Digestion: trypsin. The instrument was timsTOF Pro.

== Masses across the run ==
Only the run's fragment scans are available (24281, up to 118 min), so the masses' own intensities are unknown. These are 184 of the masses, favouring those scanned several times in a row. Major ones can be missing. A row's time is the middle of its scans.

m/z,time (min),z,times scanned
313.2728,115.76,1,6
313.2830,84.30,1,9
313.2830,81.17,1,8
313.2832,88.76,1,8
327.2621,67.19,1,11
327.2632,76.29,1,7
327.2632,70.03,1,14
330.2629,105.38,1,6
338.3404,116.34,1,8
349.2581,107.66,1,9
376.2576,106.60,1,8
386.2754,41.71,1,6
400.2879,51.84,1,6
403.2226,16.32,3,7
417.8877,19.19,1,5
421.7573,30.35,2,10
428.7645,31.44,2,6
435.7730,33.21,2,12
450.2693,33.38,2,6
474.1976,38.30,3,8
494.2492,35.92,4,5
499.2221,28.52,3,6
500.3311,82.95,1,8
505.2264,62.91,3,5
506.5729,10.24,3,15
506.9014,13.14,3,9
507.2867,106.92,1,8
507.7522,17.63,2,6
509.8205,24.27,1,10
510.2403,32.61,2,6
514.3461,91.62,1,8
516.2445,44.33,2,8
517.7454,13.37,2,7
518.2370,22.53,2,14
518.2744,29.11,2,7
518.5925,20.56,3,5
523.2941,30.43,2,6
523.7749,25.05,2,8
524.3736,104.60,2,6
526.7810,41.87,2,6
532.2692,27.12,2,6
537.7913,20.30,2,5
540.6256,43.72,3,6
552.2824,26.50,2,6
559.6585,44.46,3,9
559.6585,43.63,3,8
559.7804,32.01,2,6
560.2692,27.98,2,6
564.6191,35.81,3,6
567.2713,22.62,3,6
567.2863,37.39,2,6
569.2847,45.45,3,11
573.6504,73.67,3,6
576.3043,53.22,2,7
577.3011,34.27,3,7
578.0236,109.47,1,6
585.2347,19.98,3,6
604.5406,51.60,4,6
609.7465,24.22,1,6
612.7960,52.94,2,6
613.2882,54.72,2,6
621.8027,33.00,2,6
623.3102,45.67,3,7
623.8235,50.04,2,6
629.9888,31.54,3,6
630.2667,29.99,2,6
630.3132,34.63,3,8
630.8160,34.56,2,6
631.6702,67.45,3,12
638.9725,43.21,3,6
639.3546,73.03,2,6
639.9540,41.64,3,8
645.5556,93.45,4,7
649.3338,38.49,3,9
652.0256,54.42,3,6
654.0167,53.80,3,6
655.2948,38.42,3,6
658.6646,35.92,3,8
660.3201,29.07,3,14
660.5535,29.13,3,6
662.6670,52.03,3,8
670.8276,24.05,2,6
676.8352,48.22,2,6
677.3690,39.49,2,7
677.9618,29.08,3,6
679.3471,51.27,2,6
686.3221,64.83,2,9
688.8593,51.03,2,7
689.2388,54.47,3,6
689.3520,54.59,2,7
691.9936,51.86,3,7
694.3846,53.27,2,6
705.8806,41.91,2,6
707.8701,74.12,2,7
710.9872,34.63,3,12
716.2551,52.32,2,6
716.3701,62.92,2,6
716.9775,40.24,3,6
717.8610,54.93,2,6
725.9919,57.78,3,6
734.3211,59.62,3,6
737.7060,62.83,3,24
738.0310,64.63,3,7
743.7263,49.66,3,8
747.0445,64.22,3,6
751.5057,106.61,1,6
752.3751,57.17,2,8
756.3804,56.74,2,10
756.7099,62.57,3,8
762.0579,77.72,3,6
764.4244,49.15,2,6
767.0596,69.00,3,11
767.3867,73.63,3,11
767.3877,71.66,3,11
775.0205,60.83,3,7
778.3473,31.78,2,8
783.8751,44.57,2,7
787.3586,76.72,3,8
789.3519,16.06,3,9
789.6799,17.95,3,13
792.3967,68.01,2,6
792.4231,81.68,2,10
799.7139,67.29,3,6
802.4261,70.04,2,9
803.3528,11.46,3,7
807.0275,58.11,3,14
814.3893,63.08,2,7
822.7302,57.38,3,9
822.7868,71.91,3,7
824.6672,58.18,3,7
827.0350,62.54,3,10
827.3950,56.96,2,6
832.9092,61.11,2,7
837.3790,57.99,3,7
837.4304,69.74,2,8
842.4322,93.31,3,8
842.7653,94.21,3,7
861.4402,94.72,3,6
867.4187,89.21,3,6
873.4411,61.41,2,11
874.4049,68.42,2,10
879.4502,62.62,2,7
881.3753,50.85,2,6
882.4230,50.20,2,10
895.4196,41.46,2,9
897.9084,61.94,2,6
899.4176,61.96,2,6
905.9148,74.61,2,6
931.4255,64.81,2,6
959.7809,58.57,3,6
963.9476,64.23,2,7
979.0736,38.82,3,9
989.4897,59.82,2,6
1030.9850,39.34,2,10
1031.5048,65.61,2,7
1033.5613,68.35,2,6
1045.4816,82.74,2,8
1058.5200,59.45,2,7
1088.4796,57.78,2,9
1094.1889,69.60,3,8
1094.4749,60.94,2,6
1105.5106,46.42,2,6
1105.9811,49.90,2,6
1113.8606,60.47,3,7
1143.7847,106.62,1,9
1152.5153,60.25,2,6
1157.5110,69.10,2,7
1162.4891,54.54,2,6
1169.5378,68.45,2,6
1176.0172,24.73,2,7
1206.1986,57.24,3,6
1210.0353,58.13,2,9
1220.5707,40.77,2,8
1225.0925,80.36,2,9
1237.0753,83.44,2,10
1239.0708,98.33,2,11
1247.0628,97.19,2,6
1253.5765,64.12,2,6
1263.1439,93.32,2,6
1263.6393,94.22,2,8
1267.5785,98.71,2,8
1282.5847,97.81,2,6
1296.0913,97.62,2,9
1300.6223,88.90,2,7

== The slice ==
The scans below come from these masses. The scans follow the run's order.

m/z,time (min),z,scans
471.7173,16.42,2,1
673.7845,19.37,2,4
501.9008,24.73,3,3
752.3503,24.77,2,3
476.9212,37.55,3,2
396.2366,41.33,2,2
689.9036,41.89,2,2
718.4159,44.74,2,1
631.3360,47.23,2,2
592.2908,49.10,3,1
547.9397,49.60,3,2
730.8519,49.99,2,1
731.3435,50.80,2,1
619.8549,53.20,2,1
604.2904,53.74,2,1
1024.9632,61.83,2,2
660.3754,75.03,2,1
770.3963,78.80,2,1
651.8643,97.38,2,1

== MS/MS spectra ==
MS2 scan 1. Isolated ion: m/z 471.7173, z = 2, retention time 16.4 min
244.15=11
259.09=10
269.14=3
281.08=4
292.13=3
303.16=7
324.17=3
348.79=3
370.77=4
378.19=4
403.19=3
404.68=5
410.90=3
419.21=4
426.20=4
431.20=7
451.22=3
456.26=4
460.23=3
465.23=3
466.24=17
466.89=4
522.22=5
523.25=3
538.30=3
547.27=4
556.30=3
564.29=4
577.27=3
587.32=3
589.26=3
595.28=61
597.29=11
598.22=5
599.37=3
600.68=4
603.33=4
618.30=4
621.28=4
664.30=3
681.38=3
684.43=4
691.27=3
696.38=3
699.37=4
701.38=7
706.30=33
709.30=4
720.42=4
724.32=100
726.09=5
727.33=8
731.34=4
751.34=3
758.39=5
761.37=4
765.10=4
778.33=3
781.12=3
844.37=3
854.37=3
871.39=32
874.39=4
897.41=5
Peaks accounted for:
466.24  y3
595.28  y4
724.32  y5
871.39  y6
577.27  y4-H2O
854.37  y6-NH3
292.13  internal YQ
Hits:
- AFEEYQR [probable, 95%]

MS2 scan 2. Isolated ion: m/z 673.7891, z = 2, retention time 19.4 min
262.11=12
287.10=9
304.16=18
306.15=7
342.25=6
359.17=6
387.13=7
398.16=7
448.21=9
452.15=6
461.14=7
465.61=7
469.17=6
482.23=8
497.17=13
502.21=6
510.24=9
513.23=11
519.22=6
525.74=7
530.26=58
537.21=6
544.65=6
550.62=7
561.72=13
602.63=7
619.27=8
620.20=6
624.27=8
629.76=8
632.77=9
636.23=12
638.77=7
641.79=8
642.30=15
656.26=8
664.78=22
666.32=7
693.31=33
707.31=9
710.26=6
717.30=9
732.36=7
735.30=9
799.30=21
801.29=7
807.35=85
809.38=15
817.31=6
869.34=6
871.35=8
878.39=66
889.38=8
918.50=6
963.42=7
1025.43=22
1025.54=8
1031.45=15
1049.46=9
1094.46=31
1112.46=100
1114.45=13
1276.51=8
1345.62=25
Peaks accounted for:
304.16  y2
530.26  y4
693.31  y5
807.35  y6
878.39  y7
1025.43  y8
513.23  y8²⁺
1112.46  y9
469.17  b4
817.31  b7
1094.46  y9-H2O
629.76  y10-NH3²⁺
636.23  b6-H2O
799.30  b7-H2O
664.78  parent-H2O²⁺
Hits:
- AYSM(ox)ANYPEER [secure, 99%]

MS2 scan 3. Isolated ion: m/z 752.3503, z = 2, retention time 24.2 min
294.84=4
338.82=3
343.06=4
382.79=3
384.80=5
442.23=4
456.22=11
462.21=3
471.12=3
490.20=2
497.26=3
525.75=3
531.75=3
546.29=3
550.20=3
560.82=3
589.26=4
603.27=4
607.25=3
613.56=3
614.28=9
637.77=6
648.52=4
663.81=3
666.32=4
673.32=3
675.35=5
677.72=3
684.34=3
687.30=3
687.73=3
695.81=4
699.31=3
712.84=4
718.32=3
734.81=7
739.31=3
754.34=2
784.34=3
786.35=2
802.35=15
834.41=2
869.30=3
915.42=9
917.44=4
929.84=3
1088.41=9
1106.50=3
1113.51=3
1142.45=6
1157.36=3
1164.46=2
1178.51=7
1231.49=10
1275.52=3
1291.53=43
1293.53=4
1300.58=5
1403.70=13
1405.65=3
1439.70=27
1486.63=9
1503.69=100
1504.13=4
Peaks accounted for:
456.22  y4
802.35  y7
915.42  y8
1291.53  y11
695.81  y12²⁺
442.23  b4
589.26  b5
1300.58  b11
784.34  y7-H2O
637.77  y11-NH3²⁺
687.30  y12-NH3²⁺
684.34  b6-H2O
1503.69  parent
490.20  internal NDM(ox)I
Hits:
- LVNDM(ox)ISVC(cam)HDGK [secure, 99%]

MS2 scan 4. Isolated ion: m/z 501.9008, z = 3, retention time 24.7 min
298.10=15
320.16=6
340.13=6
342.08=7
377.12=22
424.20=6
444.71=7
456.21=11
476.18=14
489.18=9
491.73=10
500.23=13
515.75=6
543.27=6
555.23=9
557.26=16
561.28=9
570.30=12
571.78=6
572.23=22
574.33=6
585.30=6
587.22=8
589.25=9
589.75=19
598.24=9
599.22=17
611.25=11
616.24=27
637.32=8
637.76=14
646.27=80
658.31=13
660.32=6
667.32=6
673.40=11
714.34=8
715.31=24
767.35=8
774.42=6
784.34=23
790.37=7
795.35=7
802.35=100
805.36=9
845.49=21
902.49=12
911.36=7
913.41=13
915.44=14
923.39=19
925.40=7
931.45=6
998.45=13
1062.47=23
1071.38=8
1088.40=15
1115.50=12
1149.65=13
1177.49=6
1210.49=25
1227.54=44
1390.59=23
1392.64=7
Same neutral mass as scan 3, at another charge. Shared peaks include scan 3's y4, y7 and y8.
Peaks accounted for:
456.21  y4
616.24  y5
715.31  y6
802.35  y7
915.44  y8
1062.47  y9
1177.49  y10
589.25  y10²⁺
646.27  y11²⁺
1390.59  y12
598.24  y5-H2O
599.22  y5-NH3
784.34  y7-H2O
637.76  y11-NH3²⁺
572.23  b5-NH3
298.10  internal C(cam)H
476.18  internal VNDM(ox)
Hits:
- LVNDM(ox)ISVC(cam)HDGK [secure, 99%]

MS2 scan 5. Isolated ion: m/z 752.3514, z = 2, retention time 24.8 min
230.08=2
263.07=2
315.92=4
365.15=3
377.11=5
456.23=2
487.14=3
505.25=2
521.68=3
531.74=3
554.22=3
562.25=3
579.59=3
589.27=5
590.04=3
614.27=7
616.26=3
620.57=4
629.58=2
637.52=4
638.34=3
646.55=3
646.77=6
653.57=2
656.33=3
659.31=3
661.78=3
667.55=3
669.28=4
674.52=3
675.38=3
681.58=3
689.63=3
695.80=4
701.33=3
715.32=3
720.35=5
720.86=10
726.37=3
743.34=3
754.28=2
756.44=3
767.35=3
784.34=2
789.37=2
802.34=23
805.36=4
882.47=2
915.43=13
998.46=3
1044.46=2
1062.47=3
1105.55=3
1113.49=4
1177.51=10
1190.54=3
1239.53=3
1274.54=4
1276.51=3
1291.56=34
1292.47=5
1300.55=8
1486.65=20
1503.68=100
The same precursor as scan 3. The peaks in common include scan 3's b5, y7, y8 and y12²⁺.
Peaks accounted for:
616.26  y5
715.32  y6
802.34  y7
915.43  y8
1062.47  y9
531.74  y9²⁺
1177.51  y10
1291.56  y11
695.80  y12²⁺
589.27  b5
789.37  b7
1300.55  b11
784.34  y7-H2O
1044.46  y9-H2O
1113.49  y10-CH4SO
720.35  parent-CH4SO²⁺
743.34  parent-H2O²⁺
1503.68  parent
377.11  internal NDM(ox)
Hits:
- LVNDM(ox)ISVC(cam)HDGK [secure, 99%]

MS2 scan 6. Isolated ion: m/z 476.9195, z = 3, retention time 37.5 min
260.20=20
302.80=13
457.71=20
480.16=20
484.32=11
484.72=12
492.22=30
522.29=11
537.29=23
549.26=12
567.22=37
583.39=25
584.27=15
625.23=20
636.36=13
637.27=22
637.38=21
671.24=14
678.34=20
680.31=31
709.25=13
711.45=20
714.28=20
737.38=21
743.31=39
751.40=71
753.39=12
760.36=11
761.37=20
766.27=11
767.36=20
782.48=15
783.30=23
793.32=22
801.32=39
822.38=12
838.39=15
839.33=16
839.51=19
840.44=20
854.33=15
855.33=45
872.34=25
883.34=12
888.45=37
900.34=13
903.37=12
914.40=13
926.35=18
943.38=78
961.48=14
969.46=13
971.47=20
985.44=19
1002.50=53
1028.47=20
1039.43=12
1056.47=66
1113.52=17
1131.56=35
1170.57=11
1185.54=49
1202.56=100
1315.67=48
Peaks accounted for:
260.20  y2
636.36  y6
751.40  y7
888.45  y8
1002.50  y9
1131.56  y10
1202.56  y11
1315.67  y12
678.34  b6
1113.52  y10-H2O
1185.54  y11-NH3
Hits:
- IIAENHDFSAAIK [secure, 99%]

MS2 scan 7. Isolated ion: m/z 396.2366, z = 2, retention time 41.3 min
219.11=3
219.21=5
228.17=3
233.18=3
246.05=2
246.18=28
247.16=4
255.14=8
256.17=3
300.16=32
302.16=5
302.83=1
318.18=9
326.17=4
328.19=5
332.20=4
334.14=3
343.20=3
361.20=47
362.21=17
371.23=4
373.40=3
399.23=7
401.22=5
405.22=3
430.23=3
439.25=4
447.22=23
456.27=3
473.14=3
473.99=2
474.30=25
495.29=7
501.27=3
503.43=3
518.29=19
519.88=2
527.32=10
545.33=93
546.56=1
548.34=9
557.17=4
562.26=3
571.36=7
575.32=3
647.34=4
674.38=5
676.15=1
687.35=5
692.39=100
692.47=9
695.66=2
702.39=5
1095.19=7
Peaks accounted for:
246.18  y2
361.20  y3
474.30  y4
545.33  y5
692.39  y6
318.18  b3
343.20  y3-H2O
456.27  y4-H2O
527.32  y5-H2O
674.38  y6-H2O
300.16  internal AID
328.19  internal IDV
447.22  internal FAID
Hits:
- VFAIDVK [secure, 99%]

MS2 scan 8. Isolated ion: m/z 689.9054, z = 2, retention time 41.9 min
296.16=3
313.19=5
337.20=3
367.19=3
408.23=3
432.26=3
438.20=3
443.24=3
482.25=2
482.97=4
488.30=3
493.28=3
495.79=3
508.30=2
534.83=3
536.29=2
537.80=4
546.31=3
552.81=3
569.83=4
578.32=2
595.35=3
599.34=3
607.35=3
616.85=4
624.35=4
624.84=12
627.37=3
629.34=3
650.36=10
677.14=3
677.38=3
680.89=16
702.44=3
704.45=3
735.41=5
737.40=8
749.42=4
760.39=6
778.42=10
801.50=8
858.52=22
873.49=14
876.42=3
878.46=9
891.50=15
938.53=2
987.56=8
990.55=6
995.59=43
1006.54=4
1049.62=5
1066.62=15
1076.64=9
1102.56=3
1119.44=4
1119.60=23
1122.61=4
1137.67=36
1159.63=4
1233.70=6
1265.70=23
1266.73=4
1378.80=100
Peaks accounted for:
488.30  y4
702.44  y6
801.50  y7
858.52  y8
995.59  y9
1066.62  y10
1137.67  y11
1265.70  y12
677.38  b7
778.42  b8
891.50  b9
990.55  b10
495.79  b10²⁺
1119.60  b11
616.85  b12²⁺
1049.62  y10-NH3
624.35  y12-H2O²⁺
624.84  y12-NH3²⁺
296.16  b3-NH3
367.19  b4-NH3
760.39  b8-H2O
873.49  b9-H2O
680.89  parent-H2O²⁺
1378.80  parent
Hits:
- LQAAHGVTIVELK [secure, 99%]

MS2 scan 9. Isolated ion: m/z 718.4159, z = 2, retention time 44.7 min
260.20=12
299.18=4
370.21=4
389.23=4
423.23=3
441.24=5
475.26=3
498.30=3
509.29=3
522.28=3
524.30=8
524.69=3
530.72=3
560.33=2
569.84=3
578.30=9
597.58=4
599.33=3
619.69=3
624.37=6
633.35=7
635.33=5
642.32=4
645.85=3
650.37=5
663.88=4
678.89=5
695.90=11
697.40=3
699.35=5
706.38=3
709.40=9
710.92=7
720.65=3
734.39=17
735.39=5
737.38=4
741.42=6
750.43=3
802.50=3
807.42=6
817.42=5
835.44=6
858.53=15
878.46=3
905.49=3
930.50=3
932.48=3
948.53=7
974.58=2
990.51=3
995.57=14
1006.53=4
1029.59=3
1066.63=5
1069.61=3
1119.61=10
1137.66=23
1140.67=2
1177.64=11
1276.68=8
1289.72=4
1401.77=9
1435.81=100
Against scan 8, the neutral mass is about 57.02 Da heavier. Shared peaks include that scan's y8, y9, y10 and y11. Moved by the same mass, divided by the ion's charge: scan 8's b7 to 734.39, b8 to 835.44, b9 to 948.53, b10²⁺ to 524.30.
Peaks accounted for:
260.20  y2
389.23  y3
858.53  y8
995.57  y9
498.30  y9²⁺
1066.63  y10
1137.66  y11
633.35  y12²⁺
299.18  b2
370.21  b3
441.24  b4
578.30  b5
635.33  b6
734.39  b7
835.44  b8
948.53  b9
524.30  b10²⁺
1289.72  b12
560.33  y11-H2O²⁺
624.37  y12-H2O²⁺
423.23  b4-H2O
817.42  b8-H2O
930.50  b9-H2O
1029.59  b10-H2O
709.40  parent-H2O²⁺
Hits:
- (cam)-LQAAHGVTIVELK [probable, 85%]

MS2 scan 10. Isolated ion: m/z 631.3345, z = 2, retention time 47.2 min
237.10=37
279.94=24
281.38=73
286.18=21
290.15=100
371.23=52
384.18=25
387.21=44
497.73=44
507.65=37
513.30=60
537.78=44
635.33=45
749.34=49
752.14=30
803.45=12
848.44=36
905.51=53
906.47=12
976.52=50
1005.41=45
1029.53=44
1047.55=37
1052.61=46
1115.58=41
Peaks accounted for:
635.33  y5
848.44  y7
976.52  y9
1047.55  y10
286.18  b3
513.30  b6
1115.58  b11
1029.53  y10-H2O
Hits:
- TLAAGVNPIDYK [secure, 99%]

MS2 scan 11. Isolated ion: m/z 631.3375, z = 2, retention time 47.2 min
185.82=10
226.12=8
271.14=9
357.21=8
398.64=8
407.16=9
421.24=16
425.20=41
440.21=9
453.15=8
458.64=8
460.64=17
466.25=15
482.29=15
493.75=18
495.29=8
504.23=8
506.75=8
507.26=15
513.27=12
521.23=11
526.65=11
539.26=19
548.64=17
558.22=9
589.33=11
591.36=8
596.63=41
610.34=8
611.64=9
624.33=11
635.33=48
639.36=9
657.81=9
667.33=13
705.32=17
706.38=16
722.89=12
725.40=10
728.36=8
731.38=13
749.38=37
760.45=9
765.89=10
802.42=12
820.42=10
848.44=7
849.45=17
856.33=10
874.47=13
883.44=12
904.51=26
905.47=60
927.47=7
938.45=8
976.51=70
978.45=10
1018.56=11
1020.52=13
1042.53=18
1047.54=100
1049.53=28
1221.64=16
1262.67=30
Same precursor as scan 10 and at about the same time. Shared peaks include that scan's y5, y7, y9 and y10.
Peaks accounted for:
425.20  y3
635.33  y5
749.38  y6
848.44  y7
905.47  y8
976.51  y9
1047.54  y10
357.21  b4
495.29  b6-H2O
706.38  b8-H2O
271.14  internal GVN
Hits:
- TLAAGVNPIDYK [secure, 99%]

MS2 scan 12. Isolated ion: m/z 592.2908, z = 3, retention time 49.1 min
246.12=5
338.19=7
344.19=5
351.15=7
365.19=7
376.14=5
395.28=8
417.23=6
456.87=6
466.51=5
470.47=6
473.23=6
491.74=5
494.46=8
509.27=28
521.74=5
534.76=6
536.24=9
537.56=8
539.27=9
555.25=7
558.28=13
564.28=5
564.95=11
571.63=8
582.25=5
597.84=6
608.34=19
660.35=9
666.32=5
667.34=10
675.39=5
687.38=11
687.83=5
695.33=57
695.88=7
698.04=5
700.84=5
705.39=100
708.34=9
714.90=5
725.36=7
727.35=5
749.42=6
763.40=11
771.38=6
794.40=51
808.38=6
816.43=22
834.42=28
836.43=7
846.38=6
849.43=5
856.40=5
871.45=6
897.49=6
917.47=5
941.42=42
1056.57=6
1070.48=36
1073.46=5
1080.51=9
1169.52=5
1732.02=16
Peaks accounted for:
509.27  y4
608.34  y5
705.39  y6
834.42  y7
582.25  b5
695.33  b6
794.40  b7
941.42  b8
1070.48  b9
687.38  y6-H2O
344.19  y6-H2O²⁺
816.43  y7-H2O
917.47  y8-CH4SO
771.38  y13-NH3²⁺
667.34  a6
Hits:
- SEDHLIVM(ox)EPVSQFK [secure, 99%]

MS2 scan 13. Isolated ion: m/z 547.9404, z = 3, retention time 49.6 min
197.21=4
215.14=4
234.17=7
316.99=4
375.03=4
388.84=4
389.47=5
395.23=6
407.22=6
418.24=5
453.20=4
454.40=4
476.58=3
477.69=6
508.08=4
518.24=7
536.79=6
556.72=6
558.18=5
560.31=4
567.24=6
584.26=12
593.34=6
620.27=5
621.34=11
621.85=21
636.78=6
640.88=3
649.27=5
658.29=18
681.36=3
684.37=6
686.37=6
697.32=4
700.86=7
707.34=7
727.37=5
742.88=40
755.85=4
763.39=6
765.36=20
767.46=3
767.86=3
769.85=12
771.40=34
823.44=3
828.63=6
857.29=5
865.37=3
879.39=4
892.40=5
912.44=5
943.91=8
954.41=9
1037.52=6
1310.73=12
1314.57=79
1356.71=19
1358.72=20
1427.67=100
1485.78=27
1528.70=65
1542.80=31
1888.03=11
Peaks accounted for:
954.41  y8
584.26  y10²⁺
1314.57  y11
1427.67  y12
1528.70  y13
215.14  b2
649.27  y11-NH3²⁺
755.85  y13-H2O²⁺
767.46  b7-H2O
Hits:
- ITIFGRPGC(cam)GFC(cam)TR [favoured, 70%]

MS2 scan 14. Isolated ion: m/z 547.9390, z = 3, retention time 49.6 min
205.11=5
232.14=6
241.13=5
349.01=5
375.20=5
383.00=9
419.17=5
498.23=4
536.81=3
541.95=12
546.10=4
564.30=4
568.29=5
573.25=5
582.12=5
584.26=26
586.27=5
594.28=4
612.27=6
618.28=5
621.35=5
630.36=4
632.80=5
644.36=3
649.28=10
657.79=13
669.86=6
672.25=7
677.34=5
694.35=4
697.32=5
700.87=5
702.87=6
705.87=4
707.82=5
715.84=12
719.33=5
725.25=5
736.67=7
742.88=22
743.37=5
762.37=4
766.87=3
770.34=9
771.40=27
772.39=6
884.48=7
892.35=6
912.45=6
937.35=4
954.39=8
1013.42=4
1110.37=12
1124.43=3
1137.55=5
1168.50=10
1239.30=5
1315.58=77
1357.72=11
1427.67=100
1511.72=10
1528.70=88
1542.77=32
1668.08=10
Peaks accounted for:
954.39  y8
584.26  y10²⁺
657.79  y11²⁺
1427.67  y12
1528.70  y13
419.17  y3-NH3
937.35  y8-NH3
649.28  y11-NH3²⁺
Hits:
- ITIFGRPGC(cam)GFC(cam)TR [probable, 90%]

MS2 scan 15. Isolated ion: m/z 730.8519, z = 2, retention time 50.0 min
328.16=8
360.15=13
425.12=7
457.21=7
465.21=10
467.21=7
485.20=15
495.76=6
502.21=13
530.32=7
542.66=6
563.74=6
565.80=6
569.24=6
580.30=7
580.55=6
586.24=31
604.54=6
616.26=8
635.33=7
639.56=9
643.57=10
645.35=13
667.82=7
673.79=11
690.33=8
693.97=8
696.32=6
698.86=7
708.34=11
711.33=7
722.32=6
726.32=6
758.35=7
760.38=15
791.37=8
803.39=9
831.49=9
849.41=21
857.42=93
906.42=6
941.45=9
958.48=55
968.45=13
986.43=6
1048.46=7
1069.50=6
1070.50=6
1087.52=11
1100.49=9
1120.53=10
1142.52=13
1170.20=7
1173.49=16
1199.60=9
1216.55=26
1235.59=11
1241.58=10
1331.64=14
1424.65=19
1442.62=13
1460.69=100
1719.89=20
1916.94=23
Peaks accounted for:
530.32  y5
645.35  y6
760.38  y7
857.42  y8
958.48  y9
1087.52  y10
1331.64  y12
941.45  y9-NH3
1070.50  y10-NH3
485.20  b4-H2O
586.24  b5-H2O
Hits:
- EPFETPDDLNGVK [secure, 99%]

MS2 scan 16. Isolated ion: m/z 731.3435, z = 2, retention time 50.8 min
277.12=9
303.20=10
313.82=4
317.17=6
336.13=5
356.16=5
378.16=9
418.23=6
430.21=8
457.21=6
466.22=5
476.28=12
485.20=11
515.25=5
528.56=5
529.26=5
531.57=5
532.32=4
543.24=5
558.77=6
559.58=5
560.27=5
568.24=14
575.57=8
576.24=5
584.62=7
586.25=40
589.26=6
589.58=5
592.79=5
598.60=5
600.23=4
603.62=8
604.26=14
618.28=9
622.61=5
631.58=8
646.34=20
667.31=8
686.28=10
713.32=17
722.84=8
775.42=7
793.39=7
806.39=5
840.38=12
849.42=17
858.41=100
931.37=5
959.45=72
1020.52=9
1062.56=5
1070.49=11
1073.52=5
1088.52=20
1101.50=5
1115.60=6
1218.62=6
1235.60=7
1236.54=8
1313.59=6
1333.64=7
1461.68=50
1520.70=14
Against scan 15, this peptide measures about 0.98 Da heavier. Moved by the same mass: that scan's y6 to 646.34, y8 to 858.41, y9 to 959.45, y10 to 1088.52.
Peaks accounted for:
303.20  y3
418.23  y4
646.34  y6
858.41  y8
959.45  y9
1088.52  y10
1235.60  y11
618.28  y11²⁺
604.26  b5
931.37  b8
1070.49  y10-H2O
356.16  b3-H2O
485.20  b4-H2O
586.25  b5-H2O
722.84  parent-NH3²⁺
1461.68  parent
277.12  internal FE
378.16  internal FET
Hits:
- EPFETPDDLN(deam)GVK [secure, 98%]

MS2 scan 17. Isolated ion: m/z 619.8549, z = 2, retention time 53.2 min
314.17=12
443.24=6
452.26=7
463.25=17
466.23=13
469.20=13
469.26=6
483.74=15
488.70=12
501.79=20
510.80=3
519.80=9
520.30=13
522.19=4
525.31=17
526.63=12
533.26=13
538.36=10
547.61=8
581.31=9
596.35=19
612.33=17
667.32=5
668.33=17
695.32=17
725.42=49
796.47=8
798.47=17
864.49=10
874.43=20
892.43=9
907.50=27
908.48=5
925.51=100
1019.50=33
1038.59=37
Peaks accounted for:
525.31  y5
612.33  y6
725.42  y7
796.47  y8
925.51  y9
463.25  y9²⁺
1038.59  y10
519.80  y10²⁺
443.24  b4
907.50  y9-H2O
908.48  y9-NH3
510.80  y10-H2O²⁺
314.17  internal IEA
Hits:
- SLIEAISHAGIK [probable, 90%]

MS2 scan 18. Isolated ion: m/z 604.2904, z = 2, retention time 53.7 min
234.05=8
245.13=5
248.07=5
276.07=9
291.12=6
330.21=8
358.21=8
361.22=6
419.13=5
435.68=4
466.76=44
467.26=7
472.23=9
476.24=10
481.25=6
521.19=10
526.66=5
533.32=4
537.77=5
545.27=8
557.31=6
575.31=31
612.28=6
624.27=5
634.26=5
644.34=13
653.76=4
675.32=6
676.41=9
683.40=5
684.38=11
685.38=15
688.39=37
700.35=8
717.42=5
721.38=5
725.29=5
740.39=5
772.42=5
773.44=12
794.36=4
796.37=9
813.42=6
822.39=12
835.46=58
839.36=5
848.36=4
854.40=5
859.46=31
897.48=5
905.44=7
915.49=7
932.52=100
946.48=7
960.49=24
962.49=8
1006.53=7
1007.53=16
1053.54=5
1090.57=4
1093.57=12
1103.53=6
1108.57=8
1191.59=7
Peaks accounted for:
361.22  y3
476.24  y4
575.31  y5
688.39  y6
835.46  y7
932.52  y8
466.76  y8²⁺
276.07  b2
557.31  y5-H2O
915.49  y8-NH3
537.77  y9-H2O²⁺
248.07  a2
245.13  internal PF
358.21  internal PFI
Hits:
- DC(cam)PFIVDSVR [secure, 99%]

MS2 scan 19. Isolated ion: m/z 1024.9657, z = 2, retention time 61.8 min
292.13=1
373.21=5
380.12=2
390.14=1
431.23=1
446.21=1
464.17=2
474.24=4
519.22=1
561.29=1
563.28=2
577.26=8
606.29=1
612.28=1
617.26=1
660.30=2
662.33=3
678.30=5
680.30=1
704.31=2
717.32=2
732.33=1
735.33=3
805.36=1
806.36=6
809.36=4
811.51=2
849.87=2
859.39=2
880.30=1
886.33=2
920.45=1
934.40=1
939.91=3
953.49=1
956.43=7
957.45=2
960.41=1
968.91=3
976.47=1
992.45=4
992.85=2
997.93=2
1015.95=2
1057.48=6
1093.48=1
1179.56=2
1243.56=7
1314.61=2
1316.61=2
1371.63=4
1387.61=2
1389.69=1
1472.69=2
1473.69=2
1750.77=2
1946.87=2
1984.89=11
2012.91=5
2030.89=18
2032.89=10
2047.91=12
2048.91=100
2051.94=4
Peaks accounted for:
373.21  y3
561.29  y5
662.33  y6
809.36  y7
956.43  y8
1057.48  y9
1243.56  y10
1314.61  y11
1371.63  y12
1472.69  y13
939.91  y16²⁺
577.26  b5
678.30  b6
735.33  b7
806.36  b8
992.45  b9
1093.48  b10
1387.61  b12
849.87  y15-NH3²⁺
660.30  b6-H2O
717.32  b7-H2O
1015.95  parent-H2O²⁺
2048.91  parent
1473.69  y13 13C
Hits:
- LGYQDTGAWTFM(ox)TSTPEK [secure, 99%]

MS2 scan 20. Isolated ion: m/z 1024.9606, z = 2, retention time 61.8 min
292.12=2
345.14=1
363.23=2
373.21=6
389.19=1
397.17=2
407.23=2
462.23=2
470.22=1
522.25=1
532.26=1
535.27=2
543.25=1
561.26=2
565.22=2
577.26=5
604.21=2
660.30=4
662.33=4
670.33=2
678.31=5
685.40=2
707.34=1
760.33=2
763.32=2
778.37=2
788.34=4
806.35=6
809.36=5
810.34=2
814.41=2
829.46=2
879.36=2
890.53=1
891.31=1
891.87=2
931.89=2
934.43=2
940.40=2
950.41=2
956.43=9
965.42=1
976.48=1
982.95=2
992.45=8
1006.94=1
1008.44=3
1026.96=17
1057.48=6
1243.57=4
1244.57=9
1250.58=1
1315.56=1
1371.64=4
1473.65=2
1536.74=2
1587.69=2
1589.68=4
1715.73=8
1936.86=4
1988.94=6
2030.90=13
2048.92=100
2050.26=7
Same precursor as scan 19 and at about the same time. Shared peaks include that scan's b9, y3, y6, y7, y8, y9, y10 and y12.
Peaks accounted for:
373.21  y3
662.33  y6
809.36  y7
956.43  y8
1057.48  y9
1243.57  y10
1371.64  y12
1587.69  y14
1715.73  y15
462.23  b4
577.26  b5
678.31  b6
806.35  b8
992.45  b9
660.30  b6-H2O
778.37  a8
2048.92  parent
345.14  internal QDT
Hits:
- LGYQDTGAWTFM(ox)TSTPEK [secure, 99%]

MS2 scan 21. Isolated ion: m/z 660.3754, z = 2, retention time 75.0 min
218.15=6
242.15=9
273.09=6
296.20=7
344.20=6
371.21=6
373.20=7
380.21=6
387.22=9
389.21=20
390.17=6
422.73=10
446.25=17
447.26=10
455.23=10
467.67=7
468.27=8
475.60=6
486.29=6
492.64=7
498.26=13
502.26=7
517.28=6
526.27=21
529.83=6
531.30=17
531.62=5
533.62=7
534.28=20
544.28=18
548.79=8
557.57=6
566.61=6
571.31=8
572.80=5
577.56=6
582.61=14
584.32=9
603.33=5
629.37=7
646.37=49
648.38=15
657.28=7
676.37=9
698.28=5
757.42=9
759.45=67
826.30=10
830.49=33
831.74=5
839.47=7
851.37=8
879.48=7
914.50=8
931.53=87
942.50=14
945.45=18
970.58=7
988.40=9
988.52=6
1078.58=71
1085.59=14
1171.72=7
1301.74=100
Peaks accounted for:
218.15  y2
446.25  y4
646.37  y6
759.45  y7
830.49  y8
931.53  y9
1078.58  y10
242.15  b2
389.21  b3
914.50  y9-NH3
531.30  y10-NH3²⁺
371.21  b3-H2O
544.28  b5-NH3
757.42  b7-H2O
1085.59  b10-NH3
Hits:
- QLFTAITVLDAK [secure, 99%]

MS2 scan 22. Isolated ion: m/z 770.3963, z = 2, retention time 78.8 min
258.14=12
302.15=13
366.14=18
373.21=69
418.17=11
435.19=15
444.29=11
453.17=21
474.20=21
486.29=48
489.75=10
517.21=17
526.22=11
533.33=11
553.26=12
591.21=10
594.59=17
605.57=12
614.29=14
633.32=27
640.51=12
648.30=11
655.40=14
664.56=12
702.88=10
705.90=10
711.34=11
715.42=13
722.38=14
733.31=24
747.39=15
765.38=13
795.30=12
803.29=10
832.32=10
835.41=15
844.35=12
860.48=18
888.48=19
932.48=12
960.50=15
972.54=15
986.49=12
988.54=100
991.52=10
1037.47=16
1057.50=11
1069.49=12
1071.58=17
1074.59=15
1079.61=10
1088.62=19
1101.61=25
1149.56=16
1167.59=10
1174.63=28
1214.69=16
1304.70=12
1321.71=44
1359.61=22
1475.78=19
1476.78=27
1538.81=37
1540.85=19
Peaks accounted for:
373.21  y3
486.29  y4
860.48  y7
988.54  y8
1174.63  y10
1321.71  y11
366.14  b3
453.17  b4
1167.59  b10
258.14  y2-H2O
1304.70  y11-NH3
302.15  b3-CH4SO
1037.47  b9-NH3
1149.56  b10-H2O
Hits:
- AM(ox)FSVQNFLLPEK [secure, 99%]

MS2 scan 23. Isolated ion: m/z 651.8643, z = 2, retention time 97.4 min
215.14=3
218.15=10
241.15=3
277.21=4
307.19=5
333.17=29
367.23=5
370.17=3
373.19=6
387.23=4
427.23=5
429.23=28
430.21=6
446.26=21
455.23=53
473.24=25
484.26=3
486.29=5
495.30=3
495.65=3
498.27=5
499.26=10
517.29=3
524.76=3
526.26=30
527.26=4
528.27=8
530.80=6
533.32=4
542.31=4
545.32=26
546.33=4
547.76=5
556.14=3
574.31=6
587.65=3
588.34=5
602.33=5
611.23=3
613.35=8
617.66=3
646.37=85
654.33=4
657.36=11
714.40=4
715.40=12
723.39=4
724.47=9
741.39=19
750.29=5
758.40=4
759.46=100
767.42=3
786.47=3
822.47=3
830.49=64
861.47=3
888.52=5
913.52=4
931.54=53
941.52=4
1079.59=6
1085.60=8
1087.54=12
Relative to scan 21, this peptide measures about 17.02 Da lighter. Recurring here: that scan's y2, y4, y6, y7, y8 and y9.
Peaks accounted for:
218.15  y2
333.17  y3
446.26  y4
545.32  y5
646.37  y6
759.46  y7
830.49  y8
931.54  y9
473.24  b4
657.36  b6
758.40  b7
1085.60  b10
429.23  y4-NH3
913.52  y9-H2O
530.80  y10-H2O²⁺
455.23  b4-H2O
526.26  b5-H2O
741.39  b7-NH3
Hits:
- (pyro)-QLFTAITVLDAK [secure, 99%]

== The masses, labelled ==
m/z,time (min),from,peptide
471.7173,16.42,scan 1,AFEEYQR
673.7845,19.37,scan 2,AYSM(ox)ANYPEER
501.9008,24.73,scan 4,LVNDM(ox)ISVC(cam)HDGK
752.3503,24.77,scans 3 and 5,LVNDM(ox)ISVC(cam)HDGK
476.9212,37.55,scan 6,IIAENHDFSAAIK
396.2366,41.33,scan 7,VFAIDVK
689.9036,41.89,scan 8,LQAAHGVTIVELK
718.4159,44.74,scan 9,(cam)-LQAAHGVTIVELK
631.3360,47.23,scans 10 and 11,TLAAGVNPIDYK
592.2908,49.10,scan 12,SEDHLIVM(ox)EPVSQFK
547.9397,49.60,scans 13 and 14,ITIFGRPGC(cam)GFC(cam)TR
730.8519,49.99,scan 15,EPFETPDDLNGVK
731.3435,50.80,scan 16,EPFETPDDLN(deam)GVK
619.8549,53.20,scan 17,SLIEAISHAGIK
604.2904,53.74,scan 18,DC(cam)PFIVDSVR
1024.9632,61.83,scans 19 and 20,LGYQDTGAWTFM(ox)TSTPEK
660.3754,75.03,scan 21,QLFTAITVLDAK
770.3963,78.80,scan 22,AM(ox)FSVQNFLLPEK
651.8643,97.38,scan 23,(pyro)-QLFTAITVLDAK